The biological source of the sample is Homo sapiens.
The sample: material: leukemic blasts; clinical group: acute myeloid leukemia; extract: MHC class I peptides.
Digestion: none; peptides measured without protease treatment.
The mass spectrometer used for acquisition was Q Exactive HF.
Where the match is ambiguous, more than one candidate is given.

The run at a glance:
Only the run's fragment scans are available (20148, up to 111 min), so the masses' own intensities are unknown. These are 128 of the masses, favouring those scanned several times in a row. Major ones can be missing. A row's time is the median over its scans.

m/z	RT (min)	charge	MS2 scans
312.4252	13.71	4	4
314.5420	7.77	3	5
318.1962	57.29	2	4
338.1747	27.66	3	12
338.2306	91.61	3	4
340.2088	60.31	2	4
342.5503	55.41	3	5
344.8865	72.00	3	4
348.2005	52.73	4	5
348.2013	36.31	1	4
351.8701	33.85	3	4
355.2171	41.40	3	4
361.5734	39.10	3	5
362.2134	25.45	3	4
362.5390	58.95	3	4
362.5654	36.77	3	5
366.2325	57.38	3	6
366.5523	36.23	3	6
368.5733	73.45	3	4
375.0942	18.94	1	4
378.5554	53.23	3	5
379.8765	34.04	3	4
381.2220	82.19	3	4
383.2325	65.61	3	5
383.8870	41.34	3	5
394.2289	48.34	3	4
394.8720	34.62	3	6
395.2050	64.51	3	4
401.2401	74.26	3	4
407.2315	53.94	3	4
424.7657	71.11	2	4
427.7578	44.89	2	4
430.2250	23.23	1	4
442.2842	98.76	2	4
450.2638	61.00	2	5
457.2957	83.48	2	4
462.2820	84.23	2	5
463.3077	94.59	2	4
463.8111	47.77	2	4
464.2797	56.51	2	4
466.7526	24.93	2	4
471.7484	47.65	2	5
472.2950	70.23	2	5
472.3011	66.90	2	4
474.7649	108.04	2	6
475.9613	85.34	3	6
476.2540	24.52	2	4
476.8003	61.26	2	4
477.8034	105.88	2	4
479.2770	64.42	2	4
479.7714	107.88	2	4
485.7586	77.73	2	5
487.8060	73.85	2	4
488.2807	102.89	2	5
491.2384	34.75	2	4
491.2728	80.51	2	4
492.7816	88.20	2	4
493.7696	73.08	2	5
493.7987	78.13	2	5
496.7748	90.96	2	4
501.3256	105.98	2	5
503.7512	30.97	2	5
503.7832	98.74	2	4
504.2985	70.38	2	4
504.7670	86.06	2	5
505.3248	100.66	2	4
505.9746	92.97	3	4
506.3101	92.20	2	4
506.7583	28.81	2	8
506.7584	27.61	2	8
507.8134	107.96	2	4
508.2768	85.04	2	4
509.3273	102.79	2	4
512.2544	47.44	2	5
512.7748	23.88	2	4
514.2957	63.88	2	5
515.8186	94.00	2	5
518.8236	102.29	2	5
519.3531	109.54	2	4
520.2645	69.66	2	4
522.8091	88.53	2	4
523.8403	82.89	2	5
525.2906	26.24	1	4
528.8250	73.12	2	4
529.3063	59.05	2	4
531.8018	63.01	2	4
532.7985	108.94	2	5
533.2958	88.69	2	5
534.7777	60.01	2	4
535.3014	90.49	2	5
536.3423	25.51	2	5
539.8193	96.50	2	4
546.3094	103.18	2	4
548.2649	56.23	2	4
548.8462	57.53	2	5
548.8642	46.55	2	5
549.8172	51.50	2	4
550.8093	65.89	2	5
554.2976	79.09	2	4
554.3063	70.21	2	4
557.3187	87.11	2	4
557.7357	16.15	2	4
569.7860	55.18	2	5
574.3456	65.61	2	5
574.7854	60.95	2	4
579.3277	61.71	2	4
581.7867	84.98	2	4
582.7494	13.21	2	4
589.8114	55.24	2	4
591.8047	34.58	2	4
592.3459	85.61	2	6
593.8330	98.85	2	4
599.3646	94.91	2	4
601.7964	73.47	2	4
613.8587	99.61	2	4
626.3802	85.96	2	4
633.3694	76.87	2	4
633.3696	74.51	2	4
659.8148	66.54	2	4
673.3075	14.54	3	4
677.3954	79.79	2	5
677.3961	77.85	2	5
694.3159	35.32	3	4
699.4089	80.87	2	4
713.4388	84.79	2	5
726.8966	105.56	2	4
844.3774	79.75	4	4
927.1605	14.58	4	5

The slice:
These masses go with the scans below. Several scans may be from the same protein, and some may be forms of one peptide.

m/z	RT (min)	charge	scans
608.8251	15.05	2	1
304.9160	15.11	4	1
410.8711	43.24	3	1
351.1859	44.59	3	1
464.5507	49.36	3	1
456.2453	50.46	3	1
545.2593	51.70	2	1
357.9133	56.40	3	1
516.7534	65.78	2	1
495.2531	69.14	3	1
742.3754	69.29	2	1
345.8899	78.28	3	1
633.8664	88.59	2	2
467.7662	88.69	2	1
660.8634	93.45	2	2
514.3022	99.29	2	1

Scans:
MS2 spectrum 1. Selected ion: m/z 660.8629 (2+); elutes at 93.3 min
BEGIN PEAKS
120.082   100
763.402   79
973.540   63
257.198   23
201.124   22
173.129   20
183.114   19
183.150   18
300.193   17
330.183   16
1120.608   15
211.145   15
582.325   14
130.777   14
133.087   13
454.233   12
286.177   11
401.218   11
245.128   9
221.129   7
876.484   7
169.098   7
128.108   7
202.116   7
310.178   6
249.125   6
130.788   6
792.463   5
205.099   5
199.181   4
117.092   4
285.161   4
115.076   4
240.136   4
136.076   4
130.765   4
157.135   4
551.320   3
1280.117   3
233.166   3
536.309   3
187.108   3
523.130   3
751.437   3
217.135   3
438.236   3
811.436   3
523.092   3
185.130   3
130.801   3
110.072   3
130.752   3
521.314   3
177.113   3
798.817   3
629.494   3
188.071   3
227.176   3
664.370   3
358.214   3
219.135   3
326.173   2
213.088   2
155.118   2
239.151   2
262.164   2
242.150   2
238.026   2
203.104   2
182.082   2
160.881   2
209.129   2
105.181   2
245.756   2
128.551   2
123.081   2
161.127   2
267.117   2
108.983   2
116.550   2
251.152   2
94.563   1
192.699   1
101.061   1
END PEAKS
Assigned peaks:
* 120.082 = Imm-F
* 136.076 = Imm-Y
* 173.129 = a2
* 182.082 = y1
* 183.114 = b2-H2O
* 183.150 = int PI-CO
* 201.124 = b2
* 211.145 = int PI
* 213.088 = int PD
* 217.135 = int FP-CO
* 221.129 = int TF-CO
* 242.150 = int LQ
* 245.128 = int FP
* 249.125 = int TF
* 310.178 = y2
* 326.173 = int IPD
* 330.183 = b3-H2O
* 358.214 = int FPI
* 438.236 = y3
* 454.233 = int PDLQ
* 536.309 = int PIPDL
* 551.320 = y4
* 582.325 = int PDLQK
* 664.370 = int PIPDLQ
* 763.402 = y6
* 876.484 = y7
* 973.540 = y8
* 1120.608 = y9
First choice: VTFPIPDLQKY
How sure: firm, 99%
Other possibilities: n/a
From: Insulin-degrading enzyme (IDE, P14735)

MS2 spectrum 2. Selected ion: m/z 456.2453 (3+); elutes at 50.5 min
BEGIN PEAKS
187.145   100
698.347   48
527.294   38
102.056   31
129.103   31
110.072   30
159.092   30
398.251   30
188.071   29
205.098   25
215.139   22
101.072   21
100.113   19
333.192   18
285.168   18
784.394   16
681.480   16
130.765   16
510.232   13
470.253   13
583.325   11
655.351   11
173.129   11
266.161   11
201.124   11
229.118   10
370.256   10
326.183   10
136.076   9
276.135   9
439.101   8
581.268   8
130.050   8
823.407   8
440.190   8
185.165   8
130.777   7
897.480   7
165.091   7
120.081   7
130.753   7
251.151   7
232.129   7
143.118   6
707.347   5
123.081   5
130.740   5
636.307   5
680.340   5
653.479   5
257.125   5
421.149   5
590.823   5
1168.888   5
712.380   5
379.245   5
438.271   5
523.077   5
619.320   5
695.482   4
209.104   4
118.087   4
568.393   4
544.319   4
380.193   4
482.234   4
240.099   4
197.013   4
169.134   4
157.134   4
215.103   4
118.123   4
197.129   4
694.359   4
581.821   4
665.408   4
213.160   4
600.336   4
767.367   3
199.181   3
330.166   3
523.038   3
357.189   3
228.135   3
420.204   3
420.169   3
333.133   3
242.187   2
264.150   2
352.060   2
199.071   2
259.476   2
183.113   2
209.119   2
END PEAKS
Assigned peaks:
* 101.072 = Imm-Q
* 102.056 = Imm-E
* 110.072 = Imm-H
* 159.092 = Imm-W
* 205.098 = y1
* 264.150 = b4^2+
* 285.168 = b2
* 333.192 = y2
* 370.256 = a3
* 379.245 = int LHK
* 380.193 = int ELH
* 398.251 = b3
* 470.253 = y3
* 527.294 = b4
* 581.821 = b9^2+
* 655.351 = b5
* 712.380 = y5
* 767.367 = b6-NH3
* 784.394 = b6
* 823.407 = y6-NH3
* 897.480 = b7
First choice: RQLEQELHKW
How sure: firm, 99%
Other possibilities: n/a
From: Microspherule protein 1 (MCRS1, Q96EZ8)

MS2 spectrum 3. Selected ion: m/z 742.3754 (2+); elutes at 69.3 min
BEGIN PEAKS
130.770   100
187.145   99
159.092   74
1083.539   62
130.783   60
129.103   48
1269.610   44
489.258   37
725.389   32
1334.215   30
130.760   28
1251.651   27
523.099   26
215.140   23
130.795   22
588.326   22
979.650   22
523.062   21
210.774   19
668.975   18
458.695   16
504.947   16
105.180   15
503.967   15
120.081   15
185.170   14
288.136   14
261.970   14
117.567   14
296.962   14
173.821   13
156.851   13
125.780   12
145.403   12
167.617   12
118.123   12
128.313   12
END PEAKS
Assigned peaks:
* 159.092 = Imm-W
* 187.145 = a2
* 215.140 = b2
* 489.258 = y3
* 588.326 = y4
* 725.389 = y5
* 1083.539 = y8
* 1269.610 = y9
First choice: TLWTQEHVRQW
How sure: firm, 99%
Other possibilities: n/a
From: Friend leukemia integration 1 transcription factor (FLI1, Q01543)

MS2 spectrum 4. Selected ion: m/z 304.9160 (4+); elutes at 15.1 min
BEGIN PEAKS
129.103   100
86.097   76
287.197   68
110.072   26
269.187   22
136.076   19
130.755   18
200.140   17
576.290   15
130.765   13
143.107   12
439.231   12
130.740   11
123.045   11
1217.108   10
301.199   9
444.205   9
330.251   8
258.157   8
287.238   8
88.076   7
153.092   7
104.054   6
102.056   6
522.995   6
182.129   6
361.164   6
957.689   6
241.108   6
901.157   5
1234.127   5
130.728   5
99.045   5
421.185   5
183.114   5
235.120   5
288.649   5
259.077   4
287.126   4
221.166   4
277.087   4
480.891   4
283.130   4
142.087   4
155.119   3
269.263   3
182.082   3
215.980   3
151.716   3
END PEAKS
Assigned peaks:
* 86.097 = Imm-L/I
* 102.056 = Imm-E
* 110.072 = Imm-H
* 136.076 = Imm-Y
* 182.082 = y1
* 182.129 = b2-H2O
* 183.114 = b2-NH3
* 200.140 = b2
* 283.130 = y2
* 288.649 = y4^2+
* 439.231 = y3
* 444.205 = y7-NH3^2+
* 576.290 = y4
First choice: KALQEAHRTY
How sure: firm, 99%
Other possibilities: n/a
From: Collagen alpha-5(VI) chain (COL6A5, A8TX70) (or a close relative)

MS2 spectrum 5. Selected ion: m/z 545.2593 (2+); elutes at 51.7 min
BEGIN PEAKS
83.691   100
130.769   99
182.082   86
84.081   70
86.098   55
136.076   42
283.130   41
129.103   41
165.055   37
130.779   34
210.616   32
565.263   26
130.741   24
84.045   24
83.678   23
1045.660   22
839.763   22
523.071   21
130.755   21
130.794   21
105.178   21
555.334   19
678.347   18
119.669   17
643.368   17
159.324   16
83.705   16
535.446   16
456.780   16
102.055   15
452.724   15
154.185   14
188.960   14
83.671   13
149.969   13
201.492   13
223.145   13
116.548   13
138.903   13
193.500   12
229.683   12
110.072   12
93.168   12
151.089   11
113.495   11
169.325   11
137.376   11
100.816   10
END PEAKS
Assigned peaks:
* 84.045 = Imm-E-H2O
* 84.081 = Imm-K-NH3
* 86.098 = Imm-L/I
* 102.055 = Imm-E
* 136.076 = Imm-Y
* 182.082 = y1
* 283.130 = y2
* 565.263 = b5
* 678.347 = b6
First choice: KSYADLETY
How sure: firm, 99%
Other possibilities: n/a
From: Collagen alpha-5(VI) chain (COL6A5, A8TX70)

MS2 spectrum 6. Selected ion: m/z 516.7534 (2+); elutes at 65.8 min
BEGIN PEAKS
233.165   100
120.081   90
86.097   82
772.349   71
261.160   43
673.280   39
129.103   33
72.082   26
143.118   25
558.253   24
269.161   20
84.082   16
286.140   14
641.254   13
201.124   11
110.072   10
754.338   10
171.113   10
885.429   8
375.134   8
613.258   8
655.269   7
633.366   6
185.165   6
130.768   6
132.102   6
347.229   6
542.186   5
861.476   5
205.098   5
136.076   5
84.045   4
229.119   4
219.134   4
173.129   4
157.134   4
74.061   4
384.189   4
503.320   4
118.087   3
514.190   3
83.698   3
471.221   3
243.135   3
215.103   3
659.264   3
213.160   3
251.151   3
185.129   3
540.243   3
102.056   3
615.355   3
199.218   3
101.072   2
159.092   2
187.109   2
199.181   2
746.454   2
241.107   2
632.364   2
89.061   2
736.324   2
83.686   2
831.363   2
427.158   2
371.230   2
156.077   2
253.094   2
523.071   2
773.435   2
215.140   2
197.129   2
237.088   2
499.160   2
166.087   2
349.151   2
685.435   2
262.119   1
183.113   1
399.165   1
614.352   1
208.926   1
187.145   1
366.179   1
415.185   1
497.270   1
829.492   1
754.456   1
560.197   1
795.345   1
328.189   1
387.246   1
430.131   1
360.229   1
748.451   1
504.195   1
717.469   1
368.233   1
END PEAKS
Assigned peaks:
* 72.082 = Imm-V
* 86.097 = Imm-L/I
* 110.072 = Imm-H
* 120.081 = Imm-F
* 132.102 = y1
* 185.165 = int LV-CO
* 187.109 = int VD-CO
* 213.160 = int LV
* 215.103 = int VD
* 233.165 = a2
* 251.151 = y2-H2O
* 253.094 = int DH
* 261.160 = b2
* 269.161 = y2
* 328.189 = int LVD
* 360.229 = b3
* 366.179 = y3-H2O
* 384.189 = y3
* 427.158 = int SSDH
* 471.221 = y4
* 540.243 = y5-H2O
* 558.253 = y5
* 655.269 = y6-H2O
* 673.280 = y6
* 754.338 = y7-H2O
* 772.349 = y7
* 885.429 = y8
First choice: FLVDSSDHL
How sure: firm, 99%
Other possibilities: n/a
From: Collagen alpha-5(VI) chain (COL6A5, A8TX70)
Likely interfering peptide: GLDIEGVKTV (2+), giving y1 118.087, b2 171.113, y2 219.134, b3 286.140, y3 347.229, y5 503.320, y6 632.364

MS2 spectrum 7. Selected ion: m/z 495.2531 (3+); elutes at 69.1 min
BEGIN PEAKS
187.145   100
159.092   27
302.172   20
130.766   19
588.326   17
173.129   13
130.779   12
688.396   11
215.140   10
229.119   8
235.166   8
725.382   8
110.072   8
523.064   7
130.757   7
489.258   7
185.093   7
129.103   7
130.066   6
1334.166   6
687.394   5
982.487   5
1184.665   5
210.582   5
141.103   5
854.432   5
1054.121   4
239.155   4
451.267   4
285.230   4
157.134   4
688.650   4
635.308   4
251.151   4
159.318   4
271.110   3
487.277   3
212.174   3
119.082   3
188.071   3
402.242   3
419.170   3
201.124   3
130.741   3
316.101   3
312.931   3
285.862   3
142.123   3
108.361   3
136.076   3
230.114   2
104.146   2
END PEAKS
The same neutral mass as scan 3, at another charge and at about the same time. Recurring here: that scan's b2, y3, y4 and y5.
Assigned peaks:
* 110.072 = Imm-H
* 159.092 = Imm-W
* 187.145 = a2
* 215.140 = b2
* 230.114 = int TQ
* 489.258 = y3
* 588.326 = y4
* 635.308 = y9^2+
* 725.382 = y5
* 854.432 = y6
* 982.487 = y7
First choice: TLWTQEHVRQW
How sure: firm, 99%
Other possibilities: n/a
From: Friend leukemia integration 1 transcription factor (FLI1, Q01543)

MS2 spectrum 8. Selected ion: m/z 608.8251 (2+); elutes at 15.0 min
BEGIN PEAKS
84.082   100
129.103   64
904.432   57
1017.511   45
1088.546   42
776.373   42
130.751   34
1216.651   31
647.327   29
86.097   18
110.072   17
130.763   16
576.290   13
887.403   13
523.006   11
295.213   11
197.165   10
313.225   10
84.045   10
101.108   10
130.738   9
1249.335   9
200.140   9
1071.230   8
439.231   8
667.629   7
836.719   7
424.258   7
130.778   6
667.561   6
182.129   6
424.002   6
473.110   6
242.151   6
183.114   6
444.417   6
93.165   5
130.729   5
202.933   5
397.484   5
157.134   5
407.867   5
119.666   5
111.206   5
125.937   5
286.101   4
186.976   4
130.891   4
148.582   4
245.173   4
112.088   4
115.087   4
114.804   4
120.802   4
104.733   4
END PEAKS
Same neutral mass as scan 4, at another charge and at about the same time. The peaks in common include that scan's b2, y3 and y4.
Assigned peaks:
* 84.045 = Imm-E-H2O
* 84.082 = Imm-K-NH3
* 86.097 = Imm-L/I
* 101.108 = a1
* 110.072 = Imm-H
* 112.088 = Imm-R-NH3
* 182.129 = b2-H2O
* 183.114 = b2-NH3
* 200.140 = b2
* 242.151 = int LQ
* 295.213 = b3-H2O
* 313.225 = b3
* 424.258 = b4-NH3
* 439.231 = y3
* 576.290 = y4
* 647.327 = y5
* 776.373 = y6
* 887.403 = y7-NH3
* 904.432 = y7
* 1017.511 = y8
* 1088.546 = y9
* 1216.651 = parent
First choice: KALQEAHRTY
How sure: firm, 99%
Other possibilities: n/a
From: Collagen alpha-5(VI) chain (COL6A5, A8TX70) (or a close relative)

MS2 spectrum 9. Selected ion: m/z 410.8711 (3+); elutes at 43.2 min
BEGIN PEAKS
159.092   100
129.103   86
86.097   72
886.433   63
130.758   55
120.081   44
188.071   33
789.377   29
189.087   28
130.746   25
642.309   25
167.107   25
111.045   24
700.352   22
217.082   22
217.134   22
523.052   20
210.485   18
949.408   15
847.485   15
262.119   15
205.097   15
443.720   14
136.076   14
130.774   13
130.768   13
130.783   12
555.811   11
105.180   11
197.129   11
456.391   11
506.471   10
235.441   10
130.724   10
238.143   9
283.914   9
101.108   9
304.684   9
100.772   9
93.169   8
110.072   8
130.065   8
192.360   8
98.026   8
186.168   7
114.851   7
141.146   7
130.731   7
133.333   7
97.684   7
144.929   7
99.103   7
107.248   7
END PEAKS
Assigned peaks:
* 101.108 = a1
* 110.072 = Imm-H
* 120.081 = Imm-F
* 159.092 = Imm-W
* 205.097 = y1
* 262.119 = y2
* 443.720 = y7^2+
* 642.309 = y5
* 789.377 = y6
* 886.433 = y7
First choice: KSEPFSRHGW
How sure: firm, 99%
Other possibilities: n/a
From: Protein Jumonji (JARID2, Q92833)

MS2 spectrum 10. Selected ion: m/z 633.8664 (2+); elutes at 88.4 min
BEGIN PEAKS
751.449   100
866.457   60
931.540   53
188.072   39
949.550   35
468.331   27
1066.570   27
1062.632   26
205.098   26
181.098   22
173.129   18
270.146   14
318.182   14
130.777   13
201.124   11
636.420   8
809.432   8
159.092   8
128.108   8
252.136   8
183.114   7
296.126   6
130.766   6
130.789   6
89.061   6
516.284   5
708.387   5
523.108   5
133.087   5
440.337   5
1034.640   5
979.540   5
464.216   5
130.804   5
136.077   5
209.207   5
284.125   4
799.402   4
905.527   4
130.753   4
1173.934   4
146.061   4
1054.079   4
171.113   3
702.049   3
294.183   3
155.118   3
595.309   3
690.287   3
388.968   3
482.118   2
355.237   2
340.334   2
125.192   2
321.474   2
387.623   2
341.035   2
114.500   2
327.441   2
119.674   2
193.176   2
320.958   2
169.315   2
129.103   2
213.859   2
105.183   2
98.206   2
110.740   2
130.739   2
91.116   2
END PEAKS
Assigned peaks:
* 159.092 = Imm-W
* 205.098 = y1
* 284.125 = int PAD
* 318.182 = y2
* 440.337 = a4
* 468.331 = b4
* 516.284 = y4
* 595.309 = int PADPTL
* 636.420 = b6
* 751.449 = b7
* 799.402 = y7
* 931.540 = b9-H2O
* 949.550 = b9
* 1034.640 = a10
* 1062.632 = b10
First choice: RVIVPADPTLW
How sure: firm, 99%
Other possibilities: n/a
From: Friend leukemia integration 1 transcription factor (FLI1, Q01543) (or a close relative)
Likely interfering peptide: VTSIGTAIRYW (2+), giving b2 201.124, y5 708.387, y6 809.432, y7 866.457, y8 979.540, y9 1066.570

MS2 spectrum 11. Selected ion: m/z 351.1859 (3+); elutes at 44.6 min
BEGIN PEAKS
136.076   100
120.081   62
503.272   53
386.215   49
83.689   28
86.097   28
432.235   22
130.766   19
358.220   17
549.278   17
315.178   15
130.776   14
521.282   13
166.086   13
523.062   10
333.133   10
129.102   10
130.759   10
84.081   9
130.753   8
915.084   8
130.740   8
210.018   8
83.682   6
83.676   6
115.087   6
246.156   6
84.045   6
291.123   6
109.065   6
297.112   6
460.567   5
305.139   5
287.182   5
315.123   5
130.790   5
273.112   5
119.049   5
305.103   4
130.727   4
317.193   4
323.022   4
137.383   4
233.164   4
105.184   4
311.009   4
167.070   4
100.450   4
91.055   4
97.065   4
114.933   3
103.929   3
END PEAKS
Assigned peaks:
* 136.076 = Imm-Y
* 287.182 = a3
* 315.178 = b3
* 358.220 = a4
* 386.215 = b4
* 432.235 = y3
* 503.272 = y4
* 521.282 = a5
* 549.278 = b5
First choice: RSAAYAARW
How sure: firm, 98%
Other possibilities: n/a
From: S-adenosylmethionine synthase isoform type-2 (MAT2A, P31153) (or a close relative)

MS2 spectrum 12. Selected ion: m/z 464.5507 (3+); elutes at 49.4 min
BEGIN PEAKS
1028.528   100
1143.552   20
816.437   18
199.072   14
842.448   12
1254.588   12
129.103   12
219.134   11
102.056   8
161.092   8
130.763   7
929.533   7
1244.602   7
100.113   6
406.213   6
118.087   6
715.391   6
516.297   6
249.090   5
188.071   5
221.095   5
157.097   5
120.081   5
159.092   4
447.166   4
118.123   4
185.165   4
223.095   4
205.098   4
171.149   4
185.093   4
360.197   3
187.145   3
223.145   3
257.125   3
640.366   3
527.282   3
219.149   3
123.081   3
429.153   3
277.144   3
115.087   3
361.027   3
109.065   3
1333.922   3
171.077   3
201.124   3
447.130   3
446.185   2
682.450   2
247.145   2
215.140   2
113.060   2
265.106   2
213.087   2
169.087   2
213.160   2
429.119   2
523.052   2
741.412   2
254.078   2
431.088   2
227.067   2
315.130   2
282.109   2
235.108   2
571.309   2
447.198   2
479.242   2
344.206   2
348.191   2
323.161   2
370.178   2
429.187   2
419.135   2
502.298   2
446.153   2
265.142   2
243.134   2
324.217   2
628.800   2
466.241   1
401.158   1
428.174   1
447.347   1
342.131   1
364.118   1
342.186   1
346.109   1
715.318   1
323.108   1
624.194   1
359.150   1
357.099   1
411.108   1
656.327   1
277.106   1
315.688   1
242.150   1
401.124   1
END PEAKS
Assigned peaks:
* 102.056 = Imm-E
* 159.092 = Imm-W
* 185.093 = b2-CH4SO
* 205.098 = y1
* 221.095 = a2
* 249.090 = b2
* 342.131 = int PDE
* 344.206 = y5^2+
* 346.109 = b3-H2O
* 364.118 = b3
* 466.241 = y7^2+
* 571.309 = y4-NH3
* 1028.528 = y8
* 1143.552 = y9
* 1244.602 = y10
First choice: M(ox)TDPDEVARRW
How sure: firm, 99%
Other possibilities: n/a
From: Friend leukemia integration 1 transcription factor (FLI1, Q01543) (or a close relative)

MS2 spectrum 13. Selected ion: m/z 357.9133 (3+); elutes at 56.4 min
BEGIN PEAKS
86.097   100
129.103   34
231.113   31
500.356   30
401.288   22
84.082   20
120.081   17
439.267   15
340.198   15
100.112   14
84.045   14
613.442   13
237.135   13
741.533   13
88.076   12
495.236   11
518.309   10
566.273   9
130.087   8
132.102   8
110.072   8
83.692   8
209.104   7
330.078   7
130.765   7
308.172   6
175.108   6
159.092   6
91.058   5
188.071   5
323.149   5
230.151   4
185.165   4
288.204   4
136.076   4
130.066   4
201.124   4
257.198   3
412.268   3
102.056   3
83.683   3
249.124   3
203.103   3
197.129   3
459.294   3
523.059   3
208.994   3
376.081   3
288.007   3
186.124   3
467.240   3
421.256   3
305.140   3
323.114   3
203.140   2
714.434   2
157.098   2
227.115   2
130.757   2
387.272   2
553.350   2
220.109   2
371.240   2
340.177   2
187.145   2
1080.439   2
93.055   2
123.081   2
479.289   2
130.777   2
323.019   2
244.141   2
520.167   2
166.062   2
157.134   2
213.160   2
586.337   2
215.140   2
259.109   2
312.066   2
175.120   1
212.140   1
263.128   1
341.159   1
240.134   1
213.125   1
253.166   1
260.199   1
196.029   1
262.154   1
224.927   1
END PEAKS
Assigned peaks:
* 84.082 = Imm-K-NH3
* 86.097 = Imm-L/I
* 132.102 = y1
* 157.098 = b3-H2O^2+
* 175.108 = a2
* 203.103 = b2
* 230.151 = b4^2+
* 288.204 = y2
* 401.288 = y3
* 459.294 = b4
* 500.356 = y4
* 613.442 = y5
* 741.533 = y6
First choice: TTKKIVLRL
How sure: firm, 99%
Other possibilities: n/a
From: Large ribosomal subunit protein eL42 (RPL36A, P83881) (or a close relative)

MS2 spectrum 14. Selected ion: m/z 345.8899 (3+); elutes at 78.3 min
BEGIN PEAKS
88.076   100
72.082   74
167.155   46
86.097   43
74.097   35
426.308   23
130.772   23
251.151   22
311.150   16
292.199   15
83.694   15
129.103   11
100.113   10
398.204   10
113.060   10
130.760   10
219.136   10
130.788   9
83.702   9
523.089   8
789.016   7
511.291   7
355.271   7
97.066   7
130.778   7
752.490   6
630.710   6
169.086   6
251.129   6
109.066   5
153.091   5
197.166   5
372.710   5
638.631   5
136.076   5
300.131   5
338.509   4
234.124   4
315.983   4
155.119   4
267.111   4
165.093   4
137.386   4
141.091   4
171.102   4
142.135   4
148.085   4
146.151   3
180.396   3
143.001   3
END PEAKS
Assigned peaks:
* 72.082 = Imm-V
* 86.097 = Imm-L/I
* 355.271 = b3
* 398.204 = y3
* 426.308 = b4
* 511.291 = y4
First choice: KLLAVIHEL
How sure: firm, 98%
Other possibilities: n/a
From: DNA repair and recombination protein RAD54B (RAD54B, Q9Y620)

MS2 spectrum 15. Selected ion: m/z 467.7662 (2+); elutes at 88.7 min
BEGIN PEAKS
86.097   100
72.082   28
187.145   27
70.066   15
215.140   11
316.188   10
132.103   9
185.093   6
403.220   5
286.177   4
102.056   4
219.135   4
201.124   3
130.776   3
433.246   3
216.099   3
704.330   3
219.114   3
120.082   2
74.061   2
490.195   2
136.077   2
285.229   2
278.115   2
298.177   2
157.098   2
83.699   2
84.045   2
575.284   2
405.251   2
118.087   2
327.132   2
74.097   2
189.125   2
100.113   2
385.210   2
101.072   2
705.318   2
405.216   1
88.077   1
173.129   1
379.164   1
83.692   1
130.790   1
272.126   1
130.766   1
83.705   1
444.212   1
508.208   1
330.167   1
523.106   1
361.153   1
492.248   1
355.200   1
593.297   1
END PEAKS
Assigned peaks:
* 70.066 = Imm-P
* 72.082 = Imm-V
* 74.061 = a1
* 86.097 = Imm-L/I
* 120.082 = Imm-F
* 132.103 = y1
* 157.098 = int SP-CO
* 185.093 = int SP
* 187.145 = a2
* 201.124 = y2-H2O
* 215.140 = b2
* 219.114 = int AF
* 219.135 = y2
* 272.126 = int SPS
* 286.177 = b3
* 298.177 = y3-H2O
* 316.188 = y3
* 385.210 = y4-H2O
* 403.220 = y4
* 405.216 = int AFVS
* 405.251 = a4
* 433.246 = b4
First choice: TLAFVSPSL
How sure: firm, 99%
Other possibilities: n/a
From: Transcriptional repressor p66-alpha (GATAD2A, Q86YP4)

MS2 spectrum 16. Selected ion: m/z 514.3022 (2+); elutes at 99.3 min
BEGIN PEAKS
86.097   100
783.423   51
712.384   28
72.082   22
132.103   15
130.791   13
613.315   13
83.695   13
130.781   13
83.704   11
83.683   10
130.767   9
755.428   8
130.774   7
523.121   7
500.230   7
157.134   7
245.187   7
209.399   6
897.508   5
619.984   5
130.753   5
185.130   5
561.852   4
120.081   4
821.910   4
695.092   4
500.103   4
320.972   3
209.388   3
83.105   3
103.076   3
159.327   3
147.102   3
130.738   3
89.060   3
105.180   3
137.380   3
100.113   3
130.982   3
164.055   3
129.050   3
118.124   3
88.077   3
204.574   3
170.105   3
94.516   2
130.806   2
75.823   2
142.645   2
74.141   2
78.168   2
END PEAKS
Assigned peaks:
* 72.082 = Imm-V
* 86.097 = Imm-L/I
* 132.103 = y1
* 157.134 = int AL-CO
* 185.130 = int AL
* 245.187 = y2
* 500.230 = b4
* 613.315 = b5
* 712.384 = b6
* 755.428 = a7
* 783.423 = b7
First choice: MRPDIVALL
How sure: firm, 98%
Other possibilities: n/a
From: Unconventional myosin-IXa (MYO9A, B2RTY4) (or a close relative)

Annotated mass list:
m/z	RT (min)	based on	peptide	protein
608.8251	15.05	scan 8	KALQEAHRTY	COL6A5 (or a close relative)
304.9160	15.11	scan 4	KALQEAHRTY	COL6A5 (or a close relative)
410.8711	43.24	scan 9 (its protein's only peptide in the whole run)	KSEPFSRHGW	JARID2 (rests on one peptide)
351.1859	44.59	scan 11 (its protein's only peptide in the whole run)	RSAAYAARW	MAT2A (or a close relative) (rests on one peptide)
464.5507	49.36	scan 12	M(ox)TDPDEVARRW	FLI1 (or a close relative)
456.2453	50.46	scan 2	RQLEQELHKW	MCRS1
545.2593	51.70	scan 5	KSYADLETY	COL6A5
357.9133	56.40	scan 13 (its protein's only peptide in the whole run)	TTKKIVLRL	RPL36A (or a close relative) (rests on one peptide)
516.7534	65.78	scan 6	FLVDSSDHL	COL6A5
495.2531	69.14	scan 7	TLWTQEHVRQW	FLI1
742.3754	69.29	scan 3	TLWTQEHVRQW	FLI1
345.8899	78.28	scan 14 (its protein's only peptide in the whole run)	KLLAVIHEL	RAD54B (rests on one peptide)
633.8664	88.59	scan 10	RVIVPADPTLW	FLI1 (or a close relative)
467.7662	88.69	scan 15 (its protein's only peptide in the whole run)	TLAFVSPSL	GATAD2A (rests on one peptide)
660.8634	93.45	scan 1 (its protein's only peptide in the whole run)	VTFPIPDLQKY	IDE (rests on one peptide)
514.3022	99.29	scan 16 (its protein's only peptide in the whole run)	MRPDIVALL	MYO9A (or a close relative) (rests on one peptide)

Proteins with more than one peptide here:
- Scans 3, 7, 10 and 12: 3 peptides of Friend leukemia integration 1 transcription factor (FLI1, Q01543). These scans cover residues 123-141 and 311-321 of its 452 residues. 2 of the peptides could also come from a close relative.
- Scans 4, 5, 6 and 8: 3 peptides of Collagen alpha-5(VI) chain (COL6A5, A8TX70). These scans cover residues 33-41, 112-121 and 397-405 of its 2615 residues. 1 of the peptides could also come from a close relative.